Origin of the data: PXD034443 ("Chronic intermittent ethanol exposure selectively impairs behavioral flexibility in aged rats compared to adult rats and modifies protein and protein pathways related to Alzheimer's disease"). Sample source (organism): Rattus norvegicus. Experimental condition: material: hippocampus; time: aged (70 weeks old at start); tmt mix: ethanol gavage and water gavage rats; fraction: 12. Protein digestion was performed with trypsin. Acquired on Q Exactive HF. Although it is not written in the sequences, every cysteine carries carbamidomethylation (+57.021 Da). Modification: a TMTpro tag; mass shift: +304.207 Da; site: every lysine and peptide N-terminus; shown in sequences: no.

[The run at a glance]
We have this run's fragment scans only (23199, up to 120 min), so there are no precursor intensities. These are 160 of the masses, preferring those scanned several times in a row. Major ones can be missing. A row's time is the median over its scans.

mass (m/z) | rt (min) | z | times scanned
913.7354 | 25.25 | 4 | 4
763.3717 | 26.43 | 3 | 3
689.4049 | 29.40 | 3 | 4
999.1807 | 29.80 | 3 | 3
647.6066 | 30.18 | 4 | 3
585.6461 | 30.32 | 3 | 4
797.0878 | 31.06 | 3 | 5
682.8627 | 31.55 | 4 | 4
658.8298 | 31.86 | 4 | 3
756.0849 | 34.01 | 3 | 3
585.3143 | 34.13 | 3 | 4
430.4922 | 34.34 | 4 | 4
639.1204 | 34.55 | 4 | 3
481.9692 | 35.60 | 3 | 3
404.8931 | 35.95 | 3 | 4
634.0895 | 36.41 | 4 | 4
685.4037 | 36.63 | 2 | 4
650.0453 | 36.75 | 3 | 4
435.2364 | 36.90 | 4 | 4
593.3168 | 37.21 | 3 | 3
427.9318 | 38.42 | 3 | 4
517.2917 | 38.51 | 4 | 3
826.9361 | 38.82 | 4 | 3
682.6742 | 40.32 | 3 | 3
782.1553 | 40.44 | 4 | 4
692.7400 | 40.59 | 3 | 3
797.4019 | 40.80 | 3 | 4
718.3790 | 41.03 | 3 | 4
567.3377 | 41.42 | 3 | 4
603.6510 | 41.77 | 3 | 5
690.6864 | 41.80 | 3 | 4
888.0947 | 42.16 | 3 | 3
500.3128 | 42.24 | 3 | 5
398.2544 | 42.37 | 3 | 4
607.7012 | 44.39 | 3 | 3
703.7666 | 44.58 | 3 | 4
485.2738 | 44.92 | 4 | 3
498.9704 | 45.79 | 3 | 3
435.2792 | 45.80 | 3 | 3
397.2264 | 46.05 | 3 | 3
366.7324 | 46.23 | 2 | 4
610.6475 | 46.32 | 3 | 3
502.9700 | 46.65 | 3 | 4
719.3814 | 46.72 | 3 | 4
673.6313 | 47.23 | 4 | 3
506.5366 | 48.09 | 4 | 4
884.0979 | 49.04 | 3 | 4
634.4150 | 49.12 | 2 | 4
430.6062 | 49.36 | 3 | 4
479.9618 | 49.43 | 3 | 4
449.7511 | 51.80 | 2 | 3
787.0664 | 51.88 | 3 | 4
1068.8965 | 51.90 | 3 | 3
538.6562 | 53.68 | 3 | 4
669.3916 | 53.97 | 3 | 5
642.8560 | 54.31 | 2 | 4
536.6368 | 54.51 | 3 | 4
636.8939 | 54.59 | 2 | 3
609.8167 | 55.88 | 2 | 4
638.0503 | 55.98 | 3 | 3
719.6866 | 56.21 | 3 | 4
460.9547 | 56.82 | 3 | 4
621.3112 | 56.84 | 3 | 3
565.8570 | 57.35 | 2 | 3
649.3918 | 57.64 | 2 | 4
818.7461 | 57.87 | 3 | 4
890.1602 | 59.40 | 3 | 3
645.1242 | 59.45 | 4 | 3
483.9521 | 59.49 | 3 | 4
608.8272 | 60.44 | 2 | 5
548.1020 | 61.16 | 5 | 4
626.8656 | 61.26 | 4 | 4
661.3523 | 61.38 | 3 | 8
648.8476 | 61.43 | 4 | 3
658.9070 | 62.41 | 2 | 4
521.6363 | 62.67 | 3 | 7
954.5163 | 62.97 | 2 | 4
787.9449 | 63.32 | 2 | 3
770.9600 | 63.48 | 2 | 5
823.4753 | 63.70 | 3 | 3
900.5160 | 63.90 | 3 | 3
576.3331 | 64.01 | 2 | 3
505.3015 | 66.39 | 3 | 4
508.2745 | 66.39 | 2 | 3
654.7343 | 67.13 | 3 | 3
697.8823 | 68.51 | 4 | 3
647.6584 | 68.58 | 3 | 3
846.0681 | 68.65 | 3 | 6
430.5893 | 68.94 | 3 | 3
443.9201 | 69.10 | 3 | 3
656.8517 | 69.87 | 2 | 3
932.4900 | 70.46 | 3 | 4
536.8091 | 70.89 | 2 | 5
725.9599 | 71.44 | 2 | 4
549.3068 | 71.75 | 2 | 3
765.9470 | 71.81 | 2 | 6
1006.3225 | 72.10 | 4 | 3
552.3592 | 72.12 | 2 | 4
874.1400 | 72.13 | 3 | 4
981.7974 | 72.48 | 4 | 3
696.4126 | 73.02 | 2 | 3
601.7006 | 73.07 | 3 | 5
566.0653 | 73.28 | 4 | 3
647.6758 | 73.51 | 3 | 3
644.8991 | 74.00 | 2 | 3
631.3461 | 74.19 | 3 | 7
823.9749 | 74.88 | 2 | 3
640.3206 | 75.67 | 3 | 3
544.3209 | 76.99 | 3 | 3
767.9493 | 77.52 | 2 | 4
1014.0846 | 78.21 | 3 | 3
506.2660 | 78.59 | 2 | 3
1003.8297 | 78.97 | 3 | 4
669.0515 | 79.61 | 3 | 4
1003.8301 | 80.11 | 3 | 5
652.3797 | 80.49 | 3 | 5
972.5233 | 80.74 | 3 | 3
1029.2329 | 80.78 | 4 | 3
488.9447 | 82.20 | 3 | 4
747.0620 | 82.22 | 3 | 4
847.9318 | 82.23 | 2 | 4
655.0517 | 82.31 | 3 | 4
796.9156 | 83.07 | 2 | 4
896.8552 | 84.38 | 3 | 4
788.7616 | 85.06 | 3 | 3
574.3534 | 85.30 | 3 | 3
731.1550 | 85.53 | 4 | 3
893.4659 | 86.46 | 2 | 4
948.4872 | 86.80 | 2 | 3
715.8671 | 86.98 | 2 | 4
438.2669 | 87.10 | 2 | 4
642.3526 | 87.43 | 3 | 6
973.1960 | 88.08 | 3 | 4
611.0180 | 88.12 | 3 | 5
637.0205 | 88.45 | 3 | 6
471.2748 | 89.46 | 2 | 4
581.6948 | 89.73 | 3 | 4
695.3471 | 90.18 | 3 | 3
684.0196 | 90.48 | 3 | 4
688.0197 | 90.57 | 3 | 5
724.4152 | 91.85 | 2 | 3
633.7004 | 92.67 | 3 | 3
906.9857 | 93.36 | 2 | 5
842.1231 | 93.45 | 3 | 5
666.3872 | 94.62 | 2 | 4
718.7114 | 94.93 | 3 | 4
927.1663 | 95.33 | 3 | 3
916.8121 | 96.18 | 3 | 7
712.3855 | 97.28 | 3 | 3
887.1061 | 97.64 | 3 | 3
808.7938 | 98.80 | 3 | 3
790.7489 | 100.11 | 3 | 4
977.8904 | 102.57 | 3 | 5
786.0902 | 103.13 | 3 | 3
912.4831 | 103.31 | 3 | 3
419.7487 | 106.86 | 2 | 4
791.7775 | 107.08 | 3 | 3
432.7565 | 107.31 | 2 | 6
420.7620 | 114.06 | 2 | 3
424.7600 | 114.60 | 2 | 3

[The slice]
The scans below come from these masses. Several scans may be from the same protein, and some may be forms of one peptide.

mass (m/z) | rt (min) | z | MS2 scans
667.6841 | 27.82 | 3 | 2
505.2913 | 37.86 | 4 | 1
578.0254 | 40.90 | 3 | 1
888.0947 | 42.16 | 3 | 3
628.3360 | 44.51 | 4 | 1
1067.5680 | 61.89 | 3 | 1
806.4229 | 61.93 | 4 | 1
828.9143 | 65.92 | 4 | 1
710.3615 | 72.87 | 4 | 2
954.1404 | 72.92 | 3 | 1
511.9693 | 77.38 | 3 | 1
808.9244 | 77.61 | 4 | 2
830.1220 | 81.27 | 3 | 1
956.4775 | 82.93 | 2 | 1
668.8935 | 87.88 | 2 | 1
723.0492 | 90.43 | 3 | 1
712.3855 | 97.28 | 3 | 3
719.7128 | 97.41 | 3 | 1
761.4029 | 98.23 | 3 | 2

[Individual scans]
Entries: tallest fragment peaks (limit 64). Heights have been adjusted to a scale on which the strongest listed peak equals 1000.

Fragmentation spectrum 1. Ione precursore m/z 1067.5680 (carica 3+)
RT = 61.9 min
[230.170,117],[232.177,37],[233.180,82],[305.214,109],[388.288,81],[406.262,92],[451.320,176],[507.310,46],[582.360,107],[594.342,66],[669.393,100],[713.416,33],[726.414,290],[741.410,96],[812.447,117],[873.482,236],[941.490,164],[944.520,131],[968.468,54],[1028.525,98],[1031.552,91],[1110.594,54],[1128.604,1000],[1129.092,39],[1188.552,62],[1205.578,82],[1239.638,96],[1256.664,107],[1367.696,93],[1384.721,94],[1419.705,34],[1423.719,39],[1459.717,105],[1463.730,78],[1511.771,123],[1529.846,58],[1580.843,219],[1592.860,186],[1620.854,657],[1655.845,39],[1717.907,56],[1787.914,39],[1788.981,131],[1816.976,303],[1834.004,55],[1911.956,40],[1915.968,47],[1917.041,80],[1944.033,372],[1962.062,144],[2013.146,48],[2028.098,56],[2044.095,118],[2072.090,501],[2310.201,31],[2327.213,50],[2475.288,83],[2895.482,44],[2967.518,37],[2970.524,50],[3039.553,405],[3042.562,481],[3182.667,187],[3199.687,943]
Ion assignments:
mz,ion
451.320,y1+ +K
582.360,y2+ +M
669.393,y3+ +S
726.414,y4+ +G
873.482,y5+ +F
944.520,y6+ +A
1031.552,y7+ +S
1128.604,y8+ +P
1256.664,y9+ +Q
1384.721,y10+ +Q
1580.843,y12+ +PV
2013.146,y13+ +K
406.262,b1+ +T
507.310,b2+ +T
594.342,b3+ +S
741.410,b4+ +F
812.447,b5+ +A
941.490,b6+ +E
1028.525,b7+ +S
1188.552,b8+ +C
1620.854,b9+ +K
1717.907,b10+ +P
1816.976,b11+ +V
1129.092,b15++
2475.288,b17+ +AF
1110.594,y8-H2O+
1239.638,y9-NH3+
1367.696,y10-NH3+
2310.201,b16-H2O+
713.416,a4+
1592.860,a9+
1788.981,a11+
305.214,whole tag
Proposed sequence: TTSFAESCKPVQQPSAFGSMK 99%

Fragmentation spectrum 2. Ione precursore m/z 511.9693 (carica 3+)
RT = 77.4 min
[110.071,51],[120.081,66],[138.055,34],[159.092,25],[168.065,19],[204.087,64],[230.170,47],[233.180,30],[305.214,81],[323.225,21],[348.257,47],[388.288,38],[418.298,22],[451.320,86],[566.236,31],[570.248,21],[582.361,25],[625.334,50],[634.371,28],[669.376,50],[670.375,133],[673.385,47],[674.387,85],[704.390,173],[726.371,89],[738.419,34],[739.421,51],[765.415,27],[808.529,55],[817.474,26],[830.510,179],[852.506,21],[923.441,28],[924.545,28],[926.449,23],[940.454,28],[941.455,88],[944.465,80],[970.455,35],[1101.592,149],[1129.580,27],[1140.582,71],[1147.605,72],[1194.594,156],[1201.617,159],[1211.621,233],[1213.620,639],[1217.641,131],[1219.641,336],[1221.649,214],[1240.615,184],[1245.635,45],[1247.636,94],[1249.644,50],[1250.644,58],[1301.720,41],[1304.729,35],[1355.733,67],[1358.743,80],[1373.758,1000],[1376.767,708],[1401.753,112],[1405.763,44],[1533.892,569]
Ion assignments: none
Proposed sequence: no peptide assigned

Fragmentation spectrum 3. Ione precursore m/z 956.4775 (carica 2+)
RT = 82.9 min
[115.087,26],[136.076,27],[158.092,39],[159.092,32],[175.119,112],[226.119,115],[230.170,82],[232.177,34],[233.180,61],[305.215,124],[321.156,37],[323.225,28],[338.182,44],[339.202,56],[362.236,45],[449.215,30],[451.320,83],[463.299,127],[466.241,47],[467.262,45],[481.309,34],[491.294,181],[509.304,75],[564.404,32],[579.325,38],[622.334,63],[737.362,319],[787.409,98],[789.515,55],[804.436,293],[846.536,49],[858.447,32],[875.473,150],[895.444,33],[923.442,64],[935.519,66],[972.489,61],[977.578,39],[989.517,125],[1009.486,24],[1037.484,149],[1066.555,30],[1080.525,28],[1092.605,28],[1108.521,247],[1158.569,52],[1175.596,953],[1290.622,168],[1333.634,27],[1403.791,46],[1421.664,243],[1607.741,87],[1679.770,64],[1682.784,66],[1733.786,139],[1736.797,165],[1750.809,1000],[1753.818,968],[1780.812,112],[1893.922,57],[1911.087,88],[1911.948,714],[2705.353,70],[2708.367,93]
Ion assignments:
mz,ion
175.119,y1+ +R
338.182,y2+ +Y
466.241,y3+ +Q
579.325,y4+ +I
804.436,y6+ +PQ
875.473,y7+ +A
989.517,y8+ +N
1175.596,y9+ +W
1290.622,y10+ +D
1421.664,y11+ +M
491.294,b1+ +W
622.334,b2+ +M
737.362,b3+ +D
923.442,b4+ +W
1037.484,b5+ +N
1108.521,b6+ +A
1333.634,b8+ +PQ
158.092,y1-NH3+
321.156,y2-NH3+
449.215,y3-NH3+
787.409,y6-NH3+
858.447,y7-NH3+
972.489,y8-NH3+
1158.569,y9-NH3+
463.299,a1+
895.444,a4+
1009.486,a5+
1080.525,a6+
1911.948,precursor+
226.119,internal PQ
339.202,internal PQI
467.262,internal PQIQ
136.076,immonium Y
159.092,immonium W
305.215,whole tag
Proposed sequence: WMDWNAPQIQYR 99%

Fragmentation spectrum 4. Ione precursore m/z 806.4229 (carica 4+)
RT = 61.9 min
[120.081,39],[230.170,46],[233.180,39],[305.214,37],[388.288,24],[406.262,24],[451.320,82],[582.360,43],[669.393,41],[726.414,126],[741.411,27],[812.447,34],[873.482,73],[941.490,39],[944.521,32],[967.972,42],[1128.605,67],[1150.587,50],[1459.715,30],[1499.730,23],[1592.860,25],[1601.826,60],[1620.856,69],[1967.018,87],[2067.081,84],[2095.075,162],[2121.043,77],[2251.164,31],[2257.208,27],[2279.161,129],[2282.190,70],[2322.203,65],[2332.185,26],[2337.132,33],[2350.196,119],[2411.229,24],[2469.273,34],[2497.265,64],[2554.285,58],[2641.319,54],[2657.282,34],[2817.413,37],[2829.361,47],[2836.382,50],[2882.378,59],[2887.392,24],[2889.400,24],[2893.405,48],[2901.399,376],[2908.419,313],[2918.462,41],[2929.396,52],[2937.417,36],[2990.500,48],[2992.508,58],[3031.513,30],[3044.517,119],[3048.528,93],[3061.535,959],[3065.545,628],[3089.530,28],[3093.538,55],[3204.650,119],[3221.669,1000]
Ion assignments: none
Proposed sequence: none found

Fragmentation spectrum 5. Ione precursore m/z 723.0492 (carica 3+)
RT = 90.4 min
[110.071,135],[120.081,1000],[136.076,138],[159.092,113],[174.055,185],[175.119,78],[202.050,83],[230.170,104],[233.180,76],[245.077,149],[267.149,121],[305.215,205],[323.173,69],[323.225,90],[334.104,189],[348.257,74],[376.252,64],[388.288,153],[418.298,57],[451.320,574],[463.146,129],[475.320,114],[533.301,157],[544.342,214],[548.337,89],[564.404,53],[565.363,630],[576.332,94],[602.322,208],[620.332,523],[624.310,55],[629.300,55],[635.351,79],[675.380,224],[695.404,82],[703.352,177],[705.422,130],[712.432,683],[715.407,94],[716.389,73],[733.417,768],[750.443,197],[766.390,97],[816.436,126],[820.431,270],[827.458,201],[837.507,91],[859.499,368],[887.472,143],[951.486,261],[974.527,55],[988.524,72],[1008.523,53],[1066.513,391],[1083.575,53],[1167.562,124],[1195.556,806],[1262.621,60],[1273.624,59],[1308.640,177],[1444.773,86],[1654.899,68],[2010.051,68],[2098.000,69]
Ion assignments:
mz,ion
451.320,y1+ +K
565.363,y2+ +N
712.432,y3+ +F
859.499,y4+ +F
533.301,b2+ +NN
620.332,b3+ +S
733.417,b4+ +I
951.486,b5+ +W(diox)
1066.513,b6+ +D
1195.556,b7+ +E
1308.640,b8+ +L
548.337,y2-NH3+
695.404,y3-NH3+
602.322,b3-H2O+
715.407,b4-H2O+
716.389,b4-NH3+
705.422,a4+
1167.562,a7+
245.077,internal DE
334.104,internal W(diox)D
463.146,internal W(diox)DE
120.081,immonium F
159.092,immonium W
305.215,whole tag
Proposed sequence: NNSIW(diox)DELFFNK 90%

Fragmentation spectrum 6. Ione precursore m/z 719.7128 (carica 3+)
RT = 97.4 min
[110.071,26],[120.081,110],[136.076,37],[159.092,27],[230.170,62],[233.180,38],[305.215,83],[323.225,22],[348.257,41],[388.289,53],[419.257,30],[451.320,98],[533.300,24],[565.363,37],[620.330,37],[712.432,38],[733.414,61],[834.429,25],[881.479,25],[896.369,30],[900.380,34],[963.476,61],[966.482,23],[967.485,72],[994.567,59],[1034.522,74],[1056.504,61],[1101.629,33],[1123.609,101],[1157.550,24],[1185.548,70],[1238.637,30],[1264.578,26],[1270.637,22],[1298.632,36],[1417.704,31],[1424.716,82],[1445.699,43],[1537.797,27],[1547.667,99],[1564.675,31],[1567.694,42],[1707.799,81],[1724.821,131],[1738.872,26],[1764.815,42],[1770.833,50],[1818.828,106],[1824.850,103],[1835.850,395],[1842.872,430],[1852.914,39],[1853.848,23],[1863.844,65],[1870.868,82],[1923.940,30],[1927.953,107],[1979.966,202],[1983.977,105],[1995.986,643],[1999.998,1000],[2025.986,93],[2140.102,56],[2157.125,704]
Ion assignments:
mz,ion
451.320,y1+ +K
565.363,y2+ +N
712.432,y3+ +F
1123.609,y6+ +E(na)LF
1238.637,y7+ +D
1424.716,y8+ +W
1537.797,y9+ +I
1738.872,y11+ +NS
419.257,b1+ +N
533.300,b2+ +N
620.330,b3+ +S
733.414,b4+ +I
1034.522,b6+ +WD
1185.548,b7+ +E(na)
1298.632,b8+ +L
1445.699,b9+ +F
1157.550,a7+
1270.637,a8+
1417.704,a9+
2157.125,precursor+
120.081,immonium F
159.092,immonium W
305.215,whole tag
Proposed sequence: NNSIWDELFFNK, carrying a sodium ion in place of a proton (+21.982 Da) at an undetermined site 40%

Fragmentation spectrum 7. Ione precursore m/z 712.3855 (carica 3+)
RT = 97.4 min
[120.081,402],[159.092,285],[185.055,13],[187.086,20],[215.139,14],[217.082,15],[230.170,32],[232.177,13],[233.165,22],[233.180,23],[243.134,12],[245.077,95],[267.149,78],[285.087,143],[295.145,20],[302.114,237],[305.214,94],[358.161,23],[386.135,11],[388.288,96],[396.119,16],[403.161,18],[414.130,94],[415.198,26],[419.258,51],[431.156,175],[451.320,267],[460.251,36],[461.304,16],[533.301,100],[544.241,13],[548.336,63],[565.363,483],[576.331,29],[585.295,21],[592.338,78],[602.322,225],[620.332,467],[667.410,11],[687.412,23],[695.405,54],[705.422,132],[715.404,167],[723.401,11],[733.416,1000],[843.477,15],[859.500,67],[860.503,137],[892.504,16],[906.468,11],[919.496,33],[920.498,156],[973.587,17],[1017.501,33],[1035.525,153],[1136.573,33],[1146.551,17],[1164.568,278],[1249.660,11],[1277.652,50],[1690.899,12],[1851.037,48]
Relative to scan 5, this peptide measures about 31.99 Da lighter. Shared peaks include scan 5's b2+, b3+, b4+, y1+, y2+ and y4+. Moved by the same mass: scan 5's b5+ to 919.496.
Ion assignments:
mz,ion
451.320,y1+ +K
565.363,y2+ +N
859.500,y4+ +FF
419.258,b1+ +N
533.301,b2+ +N
620.332,b3+ +S
733.416,b4+ +I
919.496,b5+ +W
548.336,y2-NH3+
695.405,y3-NH3+
602.322,b3-H2O+
715.404,b4-H2O+
1017.501,b6-NH3+
592.338,a3+
705.422,a4+
215.139,internal EL-CO
217.082,internal DE-CO
243.134,internal EL
245.077,internal DE
267.149,internal FF-CO
295.145,internal FF
302.114,internal WD
358.161,internal DEL
415.198,internal IWD
431.156,internal WDE
544.241,internal IWDE
120.081,immonium F
159.092,immonium W
305.214,whole tag
Proposed sequence: NNSIWDELFFNK 99%

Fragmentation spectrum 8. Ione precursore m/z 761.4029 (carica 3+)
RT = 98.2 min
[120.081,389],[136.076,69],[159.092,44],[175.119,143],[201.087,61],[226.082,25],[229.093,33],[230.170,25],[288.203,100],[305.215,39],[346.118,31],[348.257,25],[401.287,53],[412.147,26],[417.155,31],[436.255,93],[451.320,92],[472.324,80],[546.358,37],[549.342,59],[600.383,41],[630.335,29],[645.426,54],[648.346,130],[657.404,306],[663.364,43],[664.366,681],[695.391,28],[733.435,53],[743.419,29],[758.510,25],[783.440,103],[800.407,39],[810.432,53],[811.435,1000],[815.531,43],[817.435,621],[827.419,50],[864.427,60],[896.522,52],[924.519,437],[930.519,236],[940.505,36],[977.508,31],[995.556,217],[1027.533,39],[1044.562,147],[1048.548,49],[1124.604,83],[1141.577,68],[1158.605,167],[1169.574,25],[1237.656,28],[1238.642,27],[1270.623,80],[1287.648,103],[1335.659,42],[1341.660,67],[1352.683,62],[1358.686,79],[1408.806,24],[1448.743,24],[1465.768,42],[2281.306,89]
Ion assignments:
mz,ion
175.119,y1+ +R
288.203,y2+ +L
401.287,y3+ +I
472.324,y4+ +A
600.383,y5+ +Q
657.404,y6+ +G
817.435,y7+ +C
930.519,y8+ +L
1044.562,y9+ +N
1158.605,y10+ +N
1287.648,y11+ +E
1358.686,y12+ +A
436.255,b1+ +M
549.342,b2+ +L
664.366,b3+ +D
811.435,b4+ +F
924.519,b5+ +L
995.556,b6+ +A
1124.604,b7+ +E
1238.642,b8+ +N
1352.683,b9+ +N
1465.768,b10+ +L
800.407,y7-NH3+
1027.533,y9-NH3+
1141.577,y10-NH3+
1270.623,y11-NH3+
1341.660,y12-NH3+
1335.659,b9-NH3+
1448.743,b10-NH3+
783.440,a4+
896.522,a5+
201.087,internal AE
229.093,internal NN
346.118,internal CGQ
417.155,internal CGQA
120.081,immonium F
305.215,whole tag
Proposed sequence: MLDFLAENNLCGQAILR 99%

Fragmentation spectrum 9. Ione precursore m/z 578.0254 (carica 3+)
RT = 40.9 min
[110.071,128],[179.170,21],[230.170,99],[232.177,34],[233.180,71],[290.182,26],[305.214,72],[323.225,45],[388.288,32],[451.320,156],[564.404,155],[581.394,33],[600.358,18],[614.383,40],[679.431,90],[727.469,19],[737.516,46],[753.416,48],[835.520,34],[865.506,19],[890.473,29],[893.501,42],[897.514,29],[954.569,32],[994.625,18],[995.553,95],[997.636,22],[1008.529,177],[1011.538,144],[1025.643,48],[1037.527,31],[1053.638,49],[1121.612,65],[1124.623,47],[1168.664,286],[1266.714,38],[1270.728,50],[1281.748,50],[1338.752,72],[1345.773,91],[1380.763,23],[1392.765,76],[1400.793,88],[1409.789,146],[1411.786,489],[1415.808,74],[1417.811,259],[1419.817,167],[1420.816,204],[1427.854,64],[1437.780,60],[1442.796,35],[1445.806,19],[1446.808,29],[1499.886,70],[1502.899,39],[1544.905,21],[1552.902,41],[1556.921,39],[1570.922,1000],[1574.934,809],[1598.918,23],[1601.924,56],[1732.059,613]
Ion assignments:
mz,ion
451.320,y1+ +K
564.404,y2+ +I
679.431,y3+ +D
835.520,y5+ +GV
995.553,y6+ +C
737.516,b1+ +K
954.569,b3+ +CG
1053.638,b4+ +V
1168.664,b5+ +D
1281.748,b6+ +I
1025.643,a4+
1732.059,precursor+
305.214,whole tag
Proposed sequence: KCGVDIK 90%

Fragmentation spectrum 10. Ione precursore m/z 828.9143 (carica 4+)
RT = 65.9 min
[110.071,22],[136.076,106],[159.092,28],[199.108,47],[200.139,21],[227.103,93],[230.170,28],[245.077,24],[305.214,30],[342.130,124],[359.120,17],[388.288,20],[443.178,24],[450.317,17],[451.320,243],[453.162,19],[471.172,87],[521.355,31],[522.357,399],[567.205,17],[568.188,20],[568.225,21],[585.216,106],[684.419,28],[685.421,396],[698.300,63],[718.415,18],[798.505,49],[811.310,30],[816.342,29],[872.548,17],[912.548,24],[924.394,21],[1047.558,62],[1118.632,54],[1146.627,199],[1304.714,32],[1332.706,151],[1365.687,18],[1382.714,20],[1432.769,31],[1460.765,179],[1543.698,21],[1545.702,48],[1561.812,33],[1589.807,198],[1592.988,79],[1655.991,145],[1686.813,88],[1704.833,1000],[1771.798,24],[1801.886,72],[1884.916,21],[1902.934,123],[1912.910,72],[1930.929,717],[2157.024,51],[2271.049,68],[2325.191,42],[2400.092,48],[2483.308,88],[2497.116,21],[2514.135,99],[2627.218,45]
Ion assignments:
mz,ion
451.320,y1+ +K
522.357,y2+ +A
685.421,y3+ +Y
798.505,y4+ +L
912.548,y5+ +N
1382.714,y9+
718.415,b3+ +QRE
1047.558,b6+ +PTM
1146.627,b7+ +V
1332.706,b8+ +W
1460.765,b9+ +Q
1589.807,b10+ +E
1704.833,b11+ +D
1801.886,b12+ +P
1930.929,b13+ +E
2157.024,b15+ +PE
1365.687,y9-NH3+
1686.813,b11-H2O+
1912.910,b13-H2O+
2497.116,b18-H2O+
1118.632,a7+
1304.714,a8+
1432.769,a9+
1561.812,a10+
1902.934,a13+
199.108,internal PT
227.103,internal EP
245.077,internal ED
342.130,internal EDP
359.120,internal DEN
471.172,internal EDPE
568.225,internal PEPED
585.216,internal PEDEN
698.300,internal PEDENL
136.076,immonium Y
159.092,immonium W
305.214,whole tag
Proposed sequence: QREPTMVWQEDPEPEDENLYAK 99%

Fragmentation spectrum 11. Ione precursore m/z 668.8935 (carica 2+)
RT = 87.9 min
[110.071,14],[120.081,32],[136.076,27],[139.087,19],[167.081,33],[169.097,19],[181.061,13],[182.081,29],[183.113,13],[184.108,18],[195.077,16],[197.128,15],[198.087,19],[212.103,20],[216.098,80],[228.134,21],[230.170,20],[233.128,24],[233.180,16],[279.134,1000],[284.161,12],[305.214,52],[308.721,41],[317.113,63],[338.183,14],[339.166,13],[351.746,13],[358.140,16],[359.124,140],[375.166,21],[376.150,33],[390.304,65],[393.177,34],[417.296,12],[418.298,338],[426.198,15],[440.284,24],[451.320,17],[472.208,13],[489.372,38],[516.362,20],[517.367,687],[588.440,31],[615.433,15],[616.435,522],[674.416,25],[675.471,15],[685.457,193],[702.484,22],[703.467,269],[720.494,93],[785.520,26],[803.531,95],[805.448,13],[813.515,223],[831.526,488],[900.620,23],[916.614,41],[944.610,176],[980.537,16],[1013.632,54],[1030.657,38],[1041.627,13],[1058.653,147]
Ion assignments:
mz,ion
182.081,y1+ +Y
279.134,y2+ +P
393.177,y3+ +N
418.298,b1+ +L
517.367,b2+ +V
616.435,b3+ +V
703.467,b4+ +S
831.526,b5+ +Q
944.610,b6+ +L
1058.653,b7+ +N
375.166,y3-H2O+
376.150,y3-NH3+
685.457,b4-H2O+
813.515,b5-H2O+
1041.627,b7-NH3+
390.304,a1+
489.372,a2+
588.440,a3+
675.471,a4+
803.531,a5+
916.614,a6+
1030.657,a7+
184.108,internal NP-CO
198.087,internal SQ-H2O
212.103,internal NP
216.098,internal SQ
228.134,internal LN
136.076,immonium Y
305.214,whole tag
Proposed sequence: LVVSQLNPY 99%

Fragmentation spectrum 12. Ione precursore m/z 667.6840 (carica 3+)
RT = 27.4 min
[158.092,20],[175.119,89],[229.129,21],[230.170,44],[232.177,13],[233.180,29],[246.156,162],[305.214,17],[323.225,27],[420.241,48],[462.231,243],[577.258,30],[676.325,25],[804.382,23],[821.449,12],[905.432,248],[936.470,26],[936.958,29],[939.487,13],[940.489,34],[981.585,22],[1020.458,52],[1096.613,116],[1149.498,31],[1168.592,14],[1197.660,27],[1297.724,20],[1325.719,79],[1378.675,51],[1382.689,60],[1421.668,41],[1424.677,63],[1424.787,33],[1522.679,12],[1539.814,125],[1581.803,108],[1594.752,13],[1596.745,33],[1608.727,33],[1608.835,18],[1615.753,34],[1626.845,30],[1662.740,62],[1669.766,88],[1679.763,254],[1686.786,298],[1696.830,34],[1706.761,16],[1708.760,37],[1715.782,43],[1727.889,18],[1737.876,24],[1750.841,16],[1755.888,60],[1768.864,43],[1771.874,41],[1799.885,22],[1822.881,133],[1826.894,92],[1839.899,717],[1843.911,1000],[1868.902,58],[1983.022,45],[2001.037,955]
Ion assignments:
mz,ion
175.119,y1+ +R
246.156,y2+ +A
462.231,y4+ +SE
577.258,y5+ +D
676.325,y6+ +V
804.382,y7+ +Q
905.432,y8+ +T
1020.458,y9+ +D
1149.498,y10+ +E
1581.803,y11+ +K
420.241,b1+ +D
981.585,b3+ +KE
1096.613,b4+ +D
1197.660,b5+ +T
1325.719,b6+ +Q
1424.787,b7+ +V
1539.814,b8+ +D
1626.845,b9+ +S
1755.888,b10+ +E
158.092,y1-NH3+
229.129,y2-NH3+
1608.835,b9-H2O+
1737.876,b10-H2O+
1297.724,a6+
1727.889,a10+
2001.037,precursor+
305.214,whole tag
Proposed sequence: DKEDTQVDSEAR 99%

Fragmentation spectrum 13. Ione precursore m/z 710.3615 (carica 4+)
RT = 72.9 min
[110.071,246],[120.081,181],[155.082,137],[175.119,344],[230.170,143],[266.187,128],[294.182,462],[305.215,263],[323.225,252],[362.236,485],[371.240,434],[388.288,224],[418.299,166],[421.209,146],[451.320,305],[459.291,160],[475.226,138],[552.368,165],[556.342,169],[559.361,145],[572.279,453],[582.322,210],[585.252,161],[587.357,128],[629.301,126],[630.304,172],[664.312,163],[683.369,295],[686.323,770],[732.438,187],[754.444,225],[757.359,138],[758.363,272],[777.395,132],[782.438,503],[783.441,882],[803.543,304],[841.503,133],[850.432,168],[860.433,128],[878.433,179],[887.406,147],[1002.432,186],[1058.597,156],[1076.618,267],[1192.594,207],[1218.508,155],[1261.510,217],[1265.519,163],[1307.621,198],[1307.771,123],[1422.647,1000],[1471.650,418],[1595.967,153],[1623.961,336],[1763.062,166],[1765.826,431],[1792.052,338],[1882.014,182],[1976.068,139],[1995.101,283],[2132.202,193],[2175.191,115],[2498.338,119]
Ion assignments:
mz,ion
175.119,y1+ +R
475.226,y5+
572.279,y6+ +P
629.301,y7+ +G
686.323,y8+ +G
757.359,y9+ +A
362.236,b1+ +G
459.291,b2+ +P
556.342,b3+ +P
782.438,b5+ +PE
754.444,a5+
294.182,internal PPV
421.209,internal PPPE
585.252,internal PGVSED
587.357,internal PPVPPV
305.215,whole tag
Proposed sequence: GPPPEPPVPPVPGVSEDEAGGPGGADR 90%

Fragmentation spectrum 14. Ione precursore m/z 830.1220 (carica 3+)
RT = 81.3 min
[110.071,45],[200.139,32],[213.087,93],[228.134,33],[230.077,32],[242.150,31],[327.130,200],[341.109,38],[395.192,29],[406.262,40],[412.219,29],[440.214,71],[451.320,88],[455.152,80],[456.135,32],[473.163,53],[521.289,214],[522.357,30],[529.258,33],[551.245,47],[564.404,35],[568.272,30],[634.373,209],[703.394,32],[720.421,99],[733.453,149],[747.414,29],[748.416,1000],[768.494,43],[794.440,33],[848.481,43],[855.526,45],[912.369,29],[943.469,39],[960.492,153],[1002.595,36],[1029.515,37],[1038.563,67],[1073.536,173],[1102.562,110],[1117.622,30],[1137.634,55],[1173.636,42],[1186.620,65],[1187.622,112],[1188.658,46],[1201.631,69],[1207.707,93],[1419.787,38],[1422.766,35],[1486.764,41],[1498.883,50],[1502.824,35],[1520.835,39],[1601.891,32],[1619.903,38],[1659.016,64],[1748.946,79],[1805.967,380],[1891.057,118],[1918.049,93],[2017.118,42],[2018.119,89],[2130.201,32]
Ion assignments:
mz,ion
451.320,y1+ +K
564.404,y2+ +L
768.494,y4+ +GF
855.526,y5+ +S
1002.595,y6+ +F
1117.622,y7+ +D
1188.658,y8+ +A
794.440,b5+
1102.562,b8+ +HGN
1201.631,b9+ +V
1486.764,b12+ +VAD
1038.563,b8-CH4SO+
1137.634,b9-CH4SO+
1422.766,b12-CH4SO+
1173.636,a9+
110.071,immonium H
Proposed sequence: GAM(ox)LTHGNVVADFSGFLK 90%

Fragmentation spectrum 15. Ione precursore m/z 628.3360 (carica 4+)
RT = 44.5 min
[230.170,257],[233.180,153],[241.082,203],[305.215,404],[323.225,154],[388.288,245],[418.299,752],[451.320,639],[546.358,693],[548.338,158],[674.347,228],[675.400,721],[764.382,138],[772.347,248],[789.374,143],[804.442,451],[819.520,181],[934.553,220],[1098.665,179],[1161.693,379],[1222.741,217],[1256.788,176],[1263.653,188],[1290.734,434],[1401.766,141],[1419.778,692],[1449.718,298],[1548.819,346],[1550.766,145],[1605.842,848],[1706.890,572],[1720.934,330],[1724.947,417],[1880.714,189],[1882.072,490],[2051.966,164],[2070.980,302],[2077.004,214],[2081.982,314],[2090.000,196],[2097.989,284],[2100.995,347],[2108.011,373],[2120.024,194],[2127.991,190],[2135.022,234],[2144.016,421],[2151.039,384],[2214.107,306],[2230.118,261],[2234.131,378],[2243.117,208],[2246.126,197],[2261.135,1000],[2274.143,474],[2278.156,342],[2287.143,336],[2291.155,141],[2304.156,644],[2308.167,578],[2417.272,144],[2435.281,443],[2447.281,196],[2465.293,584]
Ion assignments:
mz,ion
451.320,y1+ +K
934.553,y6+
1161.693,y8+ +AR
1290.734,y9+ +E
1419.778,y10+ +E
1548.819,y11+ +E
1605.842,y12+ +G
1706.890,y13+ +T
418.299,b1+ +L
546.358,b2+ +Q
675.400,b3+ +E
804.442,b4+ +E
1401.766,y10-H2O+
305.215,whole tag
Proposed sequence: LQEETGEEEARPESGLK 99%

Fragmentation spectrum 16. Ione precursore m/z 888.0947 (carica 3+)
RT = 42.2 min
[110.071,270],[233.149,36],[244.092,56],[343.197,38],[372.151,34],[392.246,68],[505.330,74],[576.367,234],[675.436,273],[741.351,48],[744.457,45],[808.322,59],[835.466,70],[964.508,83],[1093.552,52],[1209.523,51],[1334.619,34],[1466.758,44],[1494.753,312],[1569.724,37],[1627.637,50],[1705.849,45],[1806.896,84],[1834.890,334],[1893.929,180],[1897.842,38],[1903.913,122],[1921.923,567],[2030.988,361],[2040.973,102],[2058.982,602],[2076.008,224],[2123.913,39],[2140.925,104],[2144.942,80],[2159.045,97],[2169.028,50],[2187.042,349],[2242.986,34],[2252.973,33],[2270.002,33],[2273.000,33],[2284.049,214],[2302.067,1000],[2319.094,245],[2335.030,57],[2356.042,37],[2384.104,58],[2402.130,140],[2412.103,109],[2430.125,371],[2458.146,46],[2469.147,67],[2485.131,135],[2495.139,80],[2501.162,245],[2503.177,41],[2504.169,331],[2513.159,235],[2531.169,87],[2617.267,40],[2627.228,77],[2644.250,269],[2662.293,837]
Ion assignments:
mz,ion
233.149,y2+ +TL
741.351,y6+
1569.724,y15+
392.246,b1+ +S
505.330,b2+ +L
576.367,b3+ +A
675.436,b4+ +V
835.466,b5+ +C
964.508,b6+ +E
1093.552,b7+ +E
1494.753,b11+
1705.849,b14+ +PGG
1834.890,b15+ +E
1921.923,b16+ +S
2058.982,b17+ +H
2187.042,b18+ +Q
2302.067,b19+ +D
2430.125,b20+ +Q
2531.169,b21+ +T
343.197,y3-H2O+
2140.925,y20-NH3+
1903.913,b16-H2O+
2040.973,b17-H2O+
2169.028,b18-H2O+
2284.049,b19-H2O+
2412.103,b20-H2O+
2513.159,b21-H2O+
1466.758,a11+
1806.896,a15+
1893.929,a16+
2030.988,a17+
2159.045,a18+
2402.130,a20+
2503.177,a21+
244.092,internal QD
372.151,internal QDQ
110.071,immonium H
Proposed sequence: SLAVCEESSARPGGESHQDQTL 99%

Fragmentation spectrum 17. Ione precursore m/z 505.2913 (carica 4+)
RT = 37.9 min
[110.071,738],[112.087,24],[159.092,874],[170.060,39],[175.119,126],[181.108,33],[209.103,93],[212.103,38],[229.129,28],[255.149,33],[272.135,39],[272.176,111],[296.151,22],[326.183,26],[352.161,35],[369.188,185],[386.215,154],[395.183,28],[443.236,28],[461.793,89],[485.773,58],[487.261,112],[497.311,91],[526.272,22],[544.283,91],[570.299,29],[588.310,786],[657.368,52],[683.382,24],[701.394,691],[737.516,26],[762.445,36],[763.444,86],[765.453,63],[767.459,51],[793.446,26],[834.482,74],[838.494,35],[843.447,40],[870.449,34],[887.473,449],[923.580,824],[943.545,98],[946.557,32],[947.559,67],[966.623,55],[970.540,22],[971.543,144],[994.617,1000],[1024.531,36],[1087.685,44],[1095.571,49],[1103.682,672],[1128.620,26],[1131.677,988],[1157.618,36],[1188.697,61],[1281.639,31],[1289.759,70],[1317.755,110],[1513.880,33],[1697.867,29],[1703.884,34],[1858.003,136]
Ion assignments:
mz,ion
175.119,y1+ +R
386.215,y3+ +PN
487.261,y4+ +T
588.310,y5+ +T
701.394,y6+ +I
887.473,y7+ +W
1024.531,y8+ +H
1095.571,y9+ +A
1281.639,y11+ +AD
737.516,b1+ +K
923.580,b3+ +AD
994.617,b4+ +A
1131.677,b5+ +H
1317.755,b6+ +W
272.135,y2-NH3+
369.188,y3-NH3+
570.299,y5-H2O+
683.382,y6-H2O+
870.449,y7-NH3+
1513.880,b8-H2O+
966.623,a4+
1103.682,a5+
1289.759,a6+
181.108,internal AH-CO
209.103,internal AH
212.103,internal PN
395.183,internal AHW
110.071,immonium H
112.087,immonium R-NH3
159.092,immonium W
Proposed sequence: KADAHWITTPNR 99%

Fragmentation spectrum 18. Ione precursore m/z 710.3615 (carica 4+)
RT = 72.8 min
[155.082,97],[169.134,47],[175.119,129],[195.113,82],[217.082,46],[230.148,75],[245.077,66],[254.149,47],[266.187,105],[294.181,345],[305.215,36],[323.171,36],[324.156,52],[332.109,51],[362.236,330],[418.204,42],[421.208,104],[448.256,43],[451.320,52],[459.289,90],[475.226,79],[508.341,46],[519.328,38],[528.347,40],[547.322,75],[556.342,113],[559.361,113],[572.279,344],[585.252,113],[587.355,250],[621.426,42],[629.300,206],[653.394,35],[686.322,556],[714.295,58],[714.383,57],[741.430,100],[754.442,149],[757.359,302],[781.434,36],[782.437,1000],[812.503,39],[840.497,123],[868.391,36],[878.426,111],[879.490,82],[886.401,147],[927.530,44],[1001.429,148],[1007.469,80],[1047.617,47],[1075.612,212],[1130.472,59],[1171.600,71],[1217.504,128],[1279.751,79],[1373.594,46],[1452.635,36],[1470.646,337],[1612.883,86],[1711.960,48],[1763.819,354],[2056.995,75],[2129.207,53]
The same precursor as scan 13 and at about the same time. Shared peaks include scan 13's b3+, b5+, y1+, y5+, y6+, y7+, y8+ and y9+.
Ion assignments:
mz,ion
175.119,y1+ +R
418.204,y4+ +GAD
475.226,y5+ +G
572.279,y6+ +P
629.300,y7+ +G
686.322,y8+ +G
757.359,y9+ +A
886.401,y10+ +E
1001.429,y11+ +D
1130.472,y12+ +E
1217.504,y13+ +S
1373.594,y15+ +GV
1470.646,y16+ +P
1763.819,y19+ +PPV
2056.995,y22+ +PPV
362.236,b1+ +G
459.289,b2+ +P
556.342,b3+ +P
653.394,b4+ +P
782.437,b5+ +E
879.490,b6+ +P
1075.612,b8+ +PV
868.391,y10-H2O+
1452.635,y16-H2O+
528.347,a3+
754.442,a5+
1047.617,a8+
155.082,internal PG
195.113,internal PP
217.082,internal SE
245.077,internal ED
254.149,internal VPG
294.181,internal PPV
324.156,internal PPE
332.109,internal SED
421.208,internal PPPE
448.256,internal PPVPG
547.322,internal PPVPGV
585.252,internal PGVSED
587.355,internal PPVPPV
305.215,whole tag
Proposed sequence: GPPPEPPVPPVPGVSEDEAGGPGGADR 99%

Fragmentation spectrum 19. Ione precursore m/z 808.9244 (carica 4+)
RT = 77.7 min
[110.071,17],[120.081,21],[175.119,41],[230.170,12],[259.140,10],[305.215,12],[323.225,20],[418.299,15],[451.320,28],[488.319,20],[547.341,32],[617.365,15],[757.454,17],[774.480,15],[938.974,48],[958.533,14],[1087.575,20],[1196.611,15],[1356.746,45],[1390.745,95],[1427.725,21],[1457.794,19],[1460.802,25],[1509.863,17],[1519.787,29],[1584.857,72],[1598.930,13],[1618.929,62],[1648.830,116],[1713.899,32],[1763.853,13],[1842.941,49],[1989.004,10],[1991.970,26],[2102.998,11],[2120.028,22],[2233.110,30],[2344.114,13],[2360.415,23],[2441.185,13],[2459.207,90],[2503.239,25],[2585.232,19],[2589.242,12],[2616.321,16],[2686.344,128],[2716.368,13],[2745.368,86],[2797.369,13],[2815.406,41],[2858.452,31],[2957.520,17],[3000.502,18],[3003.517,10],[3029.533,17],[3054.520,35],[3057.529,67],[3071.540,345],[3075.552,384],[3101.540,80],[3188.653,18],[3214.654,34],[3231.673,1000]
Ion assignments:
mz,ion
175.119,y1+ +R
488.319,y4+ +IVT
617.365,y5+ +E
958.533,y8+ +NNI
1087.575,y9+ +E
1390.745,y11+ +FR
1519.787,y12+ +E
1648.830,y13+ +E
1763.853,y14+ +D
938.974,y15++ +L
1991.970,y16+ +D
2120.028,y17+ +Q
2233.110,y18+ +L
2459.207,y20+ +PE
2686.344,y22+ +AR
2815.406,y23+ +E
418.299,b1+ +L
547.341,b2+ +E
774.480,b4+ +AR
1356.746,b9+
1584.857,b11+ +LD
1713.899,b12+ +E
1842.941,b13+ +E
2503.239,b18+
2616.321,b19+ +I
2745.368,b20+ +E
2858.452,b21+ +I
2957.520,b22+ +V
259.140,y2-NH3+
2102.998,y17-NH3+
2441.185,y20-H2O+
2797.369,y23-H2O+
757.454,b4-NH3+
120.081,immonium F
305.215,whole tag
Proposed sequence: LEARPELQDLDEEFRENNIEIVTR 99%

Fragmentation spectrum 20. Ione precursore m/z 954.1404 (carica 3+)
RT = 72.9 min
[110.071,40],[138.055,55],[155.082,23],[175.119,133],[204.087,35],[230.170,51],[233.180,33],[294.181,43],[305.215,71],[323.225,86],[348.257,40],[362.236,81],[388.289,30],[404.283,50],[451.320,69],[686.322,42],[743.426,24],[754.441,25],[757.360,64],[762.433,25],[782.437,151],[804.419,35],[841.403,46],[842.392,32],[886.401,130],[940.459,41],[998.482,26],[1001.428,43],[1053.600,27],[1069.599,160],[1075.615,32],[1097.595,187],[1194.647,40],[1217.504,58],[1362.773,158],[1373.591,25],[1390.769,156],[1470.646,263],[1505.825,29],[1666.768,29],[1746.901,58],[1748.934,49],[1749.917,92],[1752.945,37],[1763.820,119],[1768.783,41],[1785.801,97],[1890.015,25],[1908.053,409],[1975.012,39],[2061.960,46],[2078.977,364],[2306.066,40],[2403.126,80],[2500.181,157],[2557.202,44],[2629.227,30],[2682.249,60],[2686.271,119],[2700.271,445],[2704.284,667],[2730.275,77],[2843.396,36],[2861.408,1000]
Relative to scan 13, this peptide measures about 21.98 Da heavier. Recurring here: scan 13's b1+, y1+, y8+ and y9+. Moved by the same mass: scan 13's b5+ to 804.419.
Ion assignments:
mz,ion
175.119,y1+ +R
686.322,y8+
757.360,y9+ +A
886.401,y10+ +E
1001.428,y11+ +D
1217.504,y13+ +SE
1373.591,y15+ +GV
1470.646,y16+ +P
1666.768,y18+ +PV
1763.820,y19+ +P
362.236,b1+ +G
804.419,b5+
1097.595,b8+ +PPV
1194.647,b9+ +P
1390.769,b11+ +PV
1975.012,b17+
2686.271,b26+
1069.599,a8+
1362.773,a11+
294.181,internal PPV
305.215,whole tag
Proposed sequence: GPPPEPPVPPVPGVSEDEAGGPGGADR and a sodium ion in place of a proton (+21.982 Da), position not fixed by the fragments 90%

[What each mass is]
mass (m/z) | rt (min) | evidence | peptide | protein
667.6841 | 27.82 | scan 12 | DKEDTQVDSEAR | L1cam
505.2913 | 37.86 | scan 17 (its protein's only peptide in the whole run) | KADAHWITTPNR | Gabrg2 (rests on one peptide)
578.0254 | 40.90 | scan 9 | KCGVDIK | Acsl6
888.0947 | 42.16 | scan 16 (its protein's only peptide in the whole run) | SLAVCEESSARPGGESHQDQTL | Arpp21 (rests on one peptide)
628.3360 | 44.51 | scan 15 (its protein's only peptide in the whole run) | LQEETGEEEARPESGLK | Clic6 (rests on one peptide)
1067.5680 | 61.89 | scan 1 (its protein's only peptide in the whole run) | TTSFAESCKPVQQPSAFGSMK | Gsk3b (rests on one peptide)
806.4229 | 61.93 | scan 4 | unassigned | -
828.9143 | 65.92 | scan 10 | QREPTMVWQEDPEPEDENLYAK | Ndufb11
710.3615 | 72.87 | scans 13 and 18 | GPPPEPPVPPVPGVSEDEAGGPGGADR | Adgrl1
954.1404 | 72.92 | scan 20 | GPPPEPPVPPVPGVSEDEAGGPGGADR plus a sodium ion in place of a proton (+21.982 Da), site not determined | Adgrl1
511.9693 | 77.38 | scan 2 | unassigned | -
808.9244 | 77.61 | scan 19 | LEARPELQDLDEEFRENNIEIVTR | Washc5
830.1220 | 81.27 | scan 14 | GAM(ox)LTHGNVVADFSGFLK | Acsl6
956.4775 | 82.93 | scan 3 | WMDWNAPQIQYR | L1cam
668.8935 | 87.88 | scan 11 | LVVSQLNPY | Adgrl1
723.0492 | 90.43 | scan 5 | NNSIW(diox)DELFFNK | Acsl6
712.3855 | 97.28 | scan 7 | NNSIWDELFFNK | Acsl6
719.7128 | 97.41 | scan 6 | NNSIWDELFFNK with a sodium ion in place of a proton (+21.982 Da); the site is not settled (only a guess) | Acsl6, if the peptide is right
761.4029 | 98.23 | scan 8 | MLDFLAENNLCGQAILR | Washc5

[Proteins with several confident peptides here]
- Scans 3 and 12: 2 peptides of Neural cell adhesion molecule L1 (L1cam, Q05695). These scans cover residues 739-750 and 1157-1168 of its 1259 residues.
- Scans 5, 7, 9 and 14: 3 peptides of Long-chain-fatty-acid--CoA ligase 6 (Acsl6, P33124). These scans cover residues 240-246, 285-302 and 408-419 of its 697 residues. Scan 6 may belong here too.
- Scans 8 and 19: 2 peptides of WASH complex subunit 5 (Washc5, A0A8I6AFP0). These scans cover residues 1-17 and 71-94 of its 1161 residues.
- Scans 11, 13, 18 and 20: 2 peptides of Adhesion G protein-coupled receptor L1 (Adgrl1, O88917). These scans cover residues 290-298 and 1345-1371 of its 1515 residues.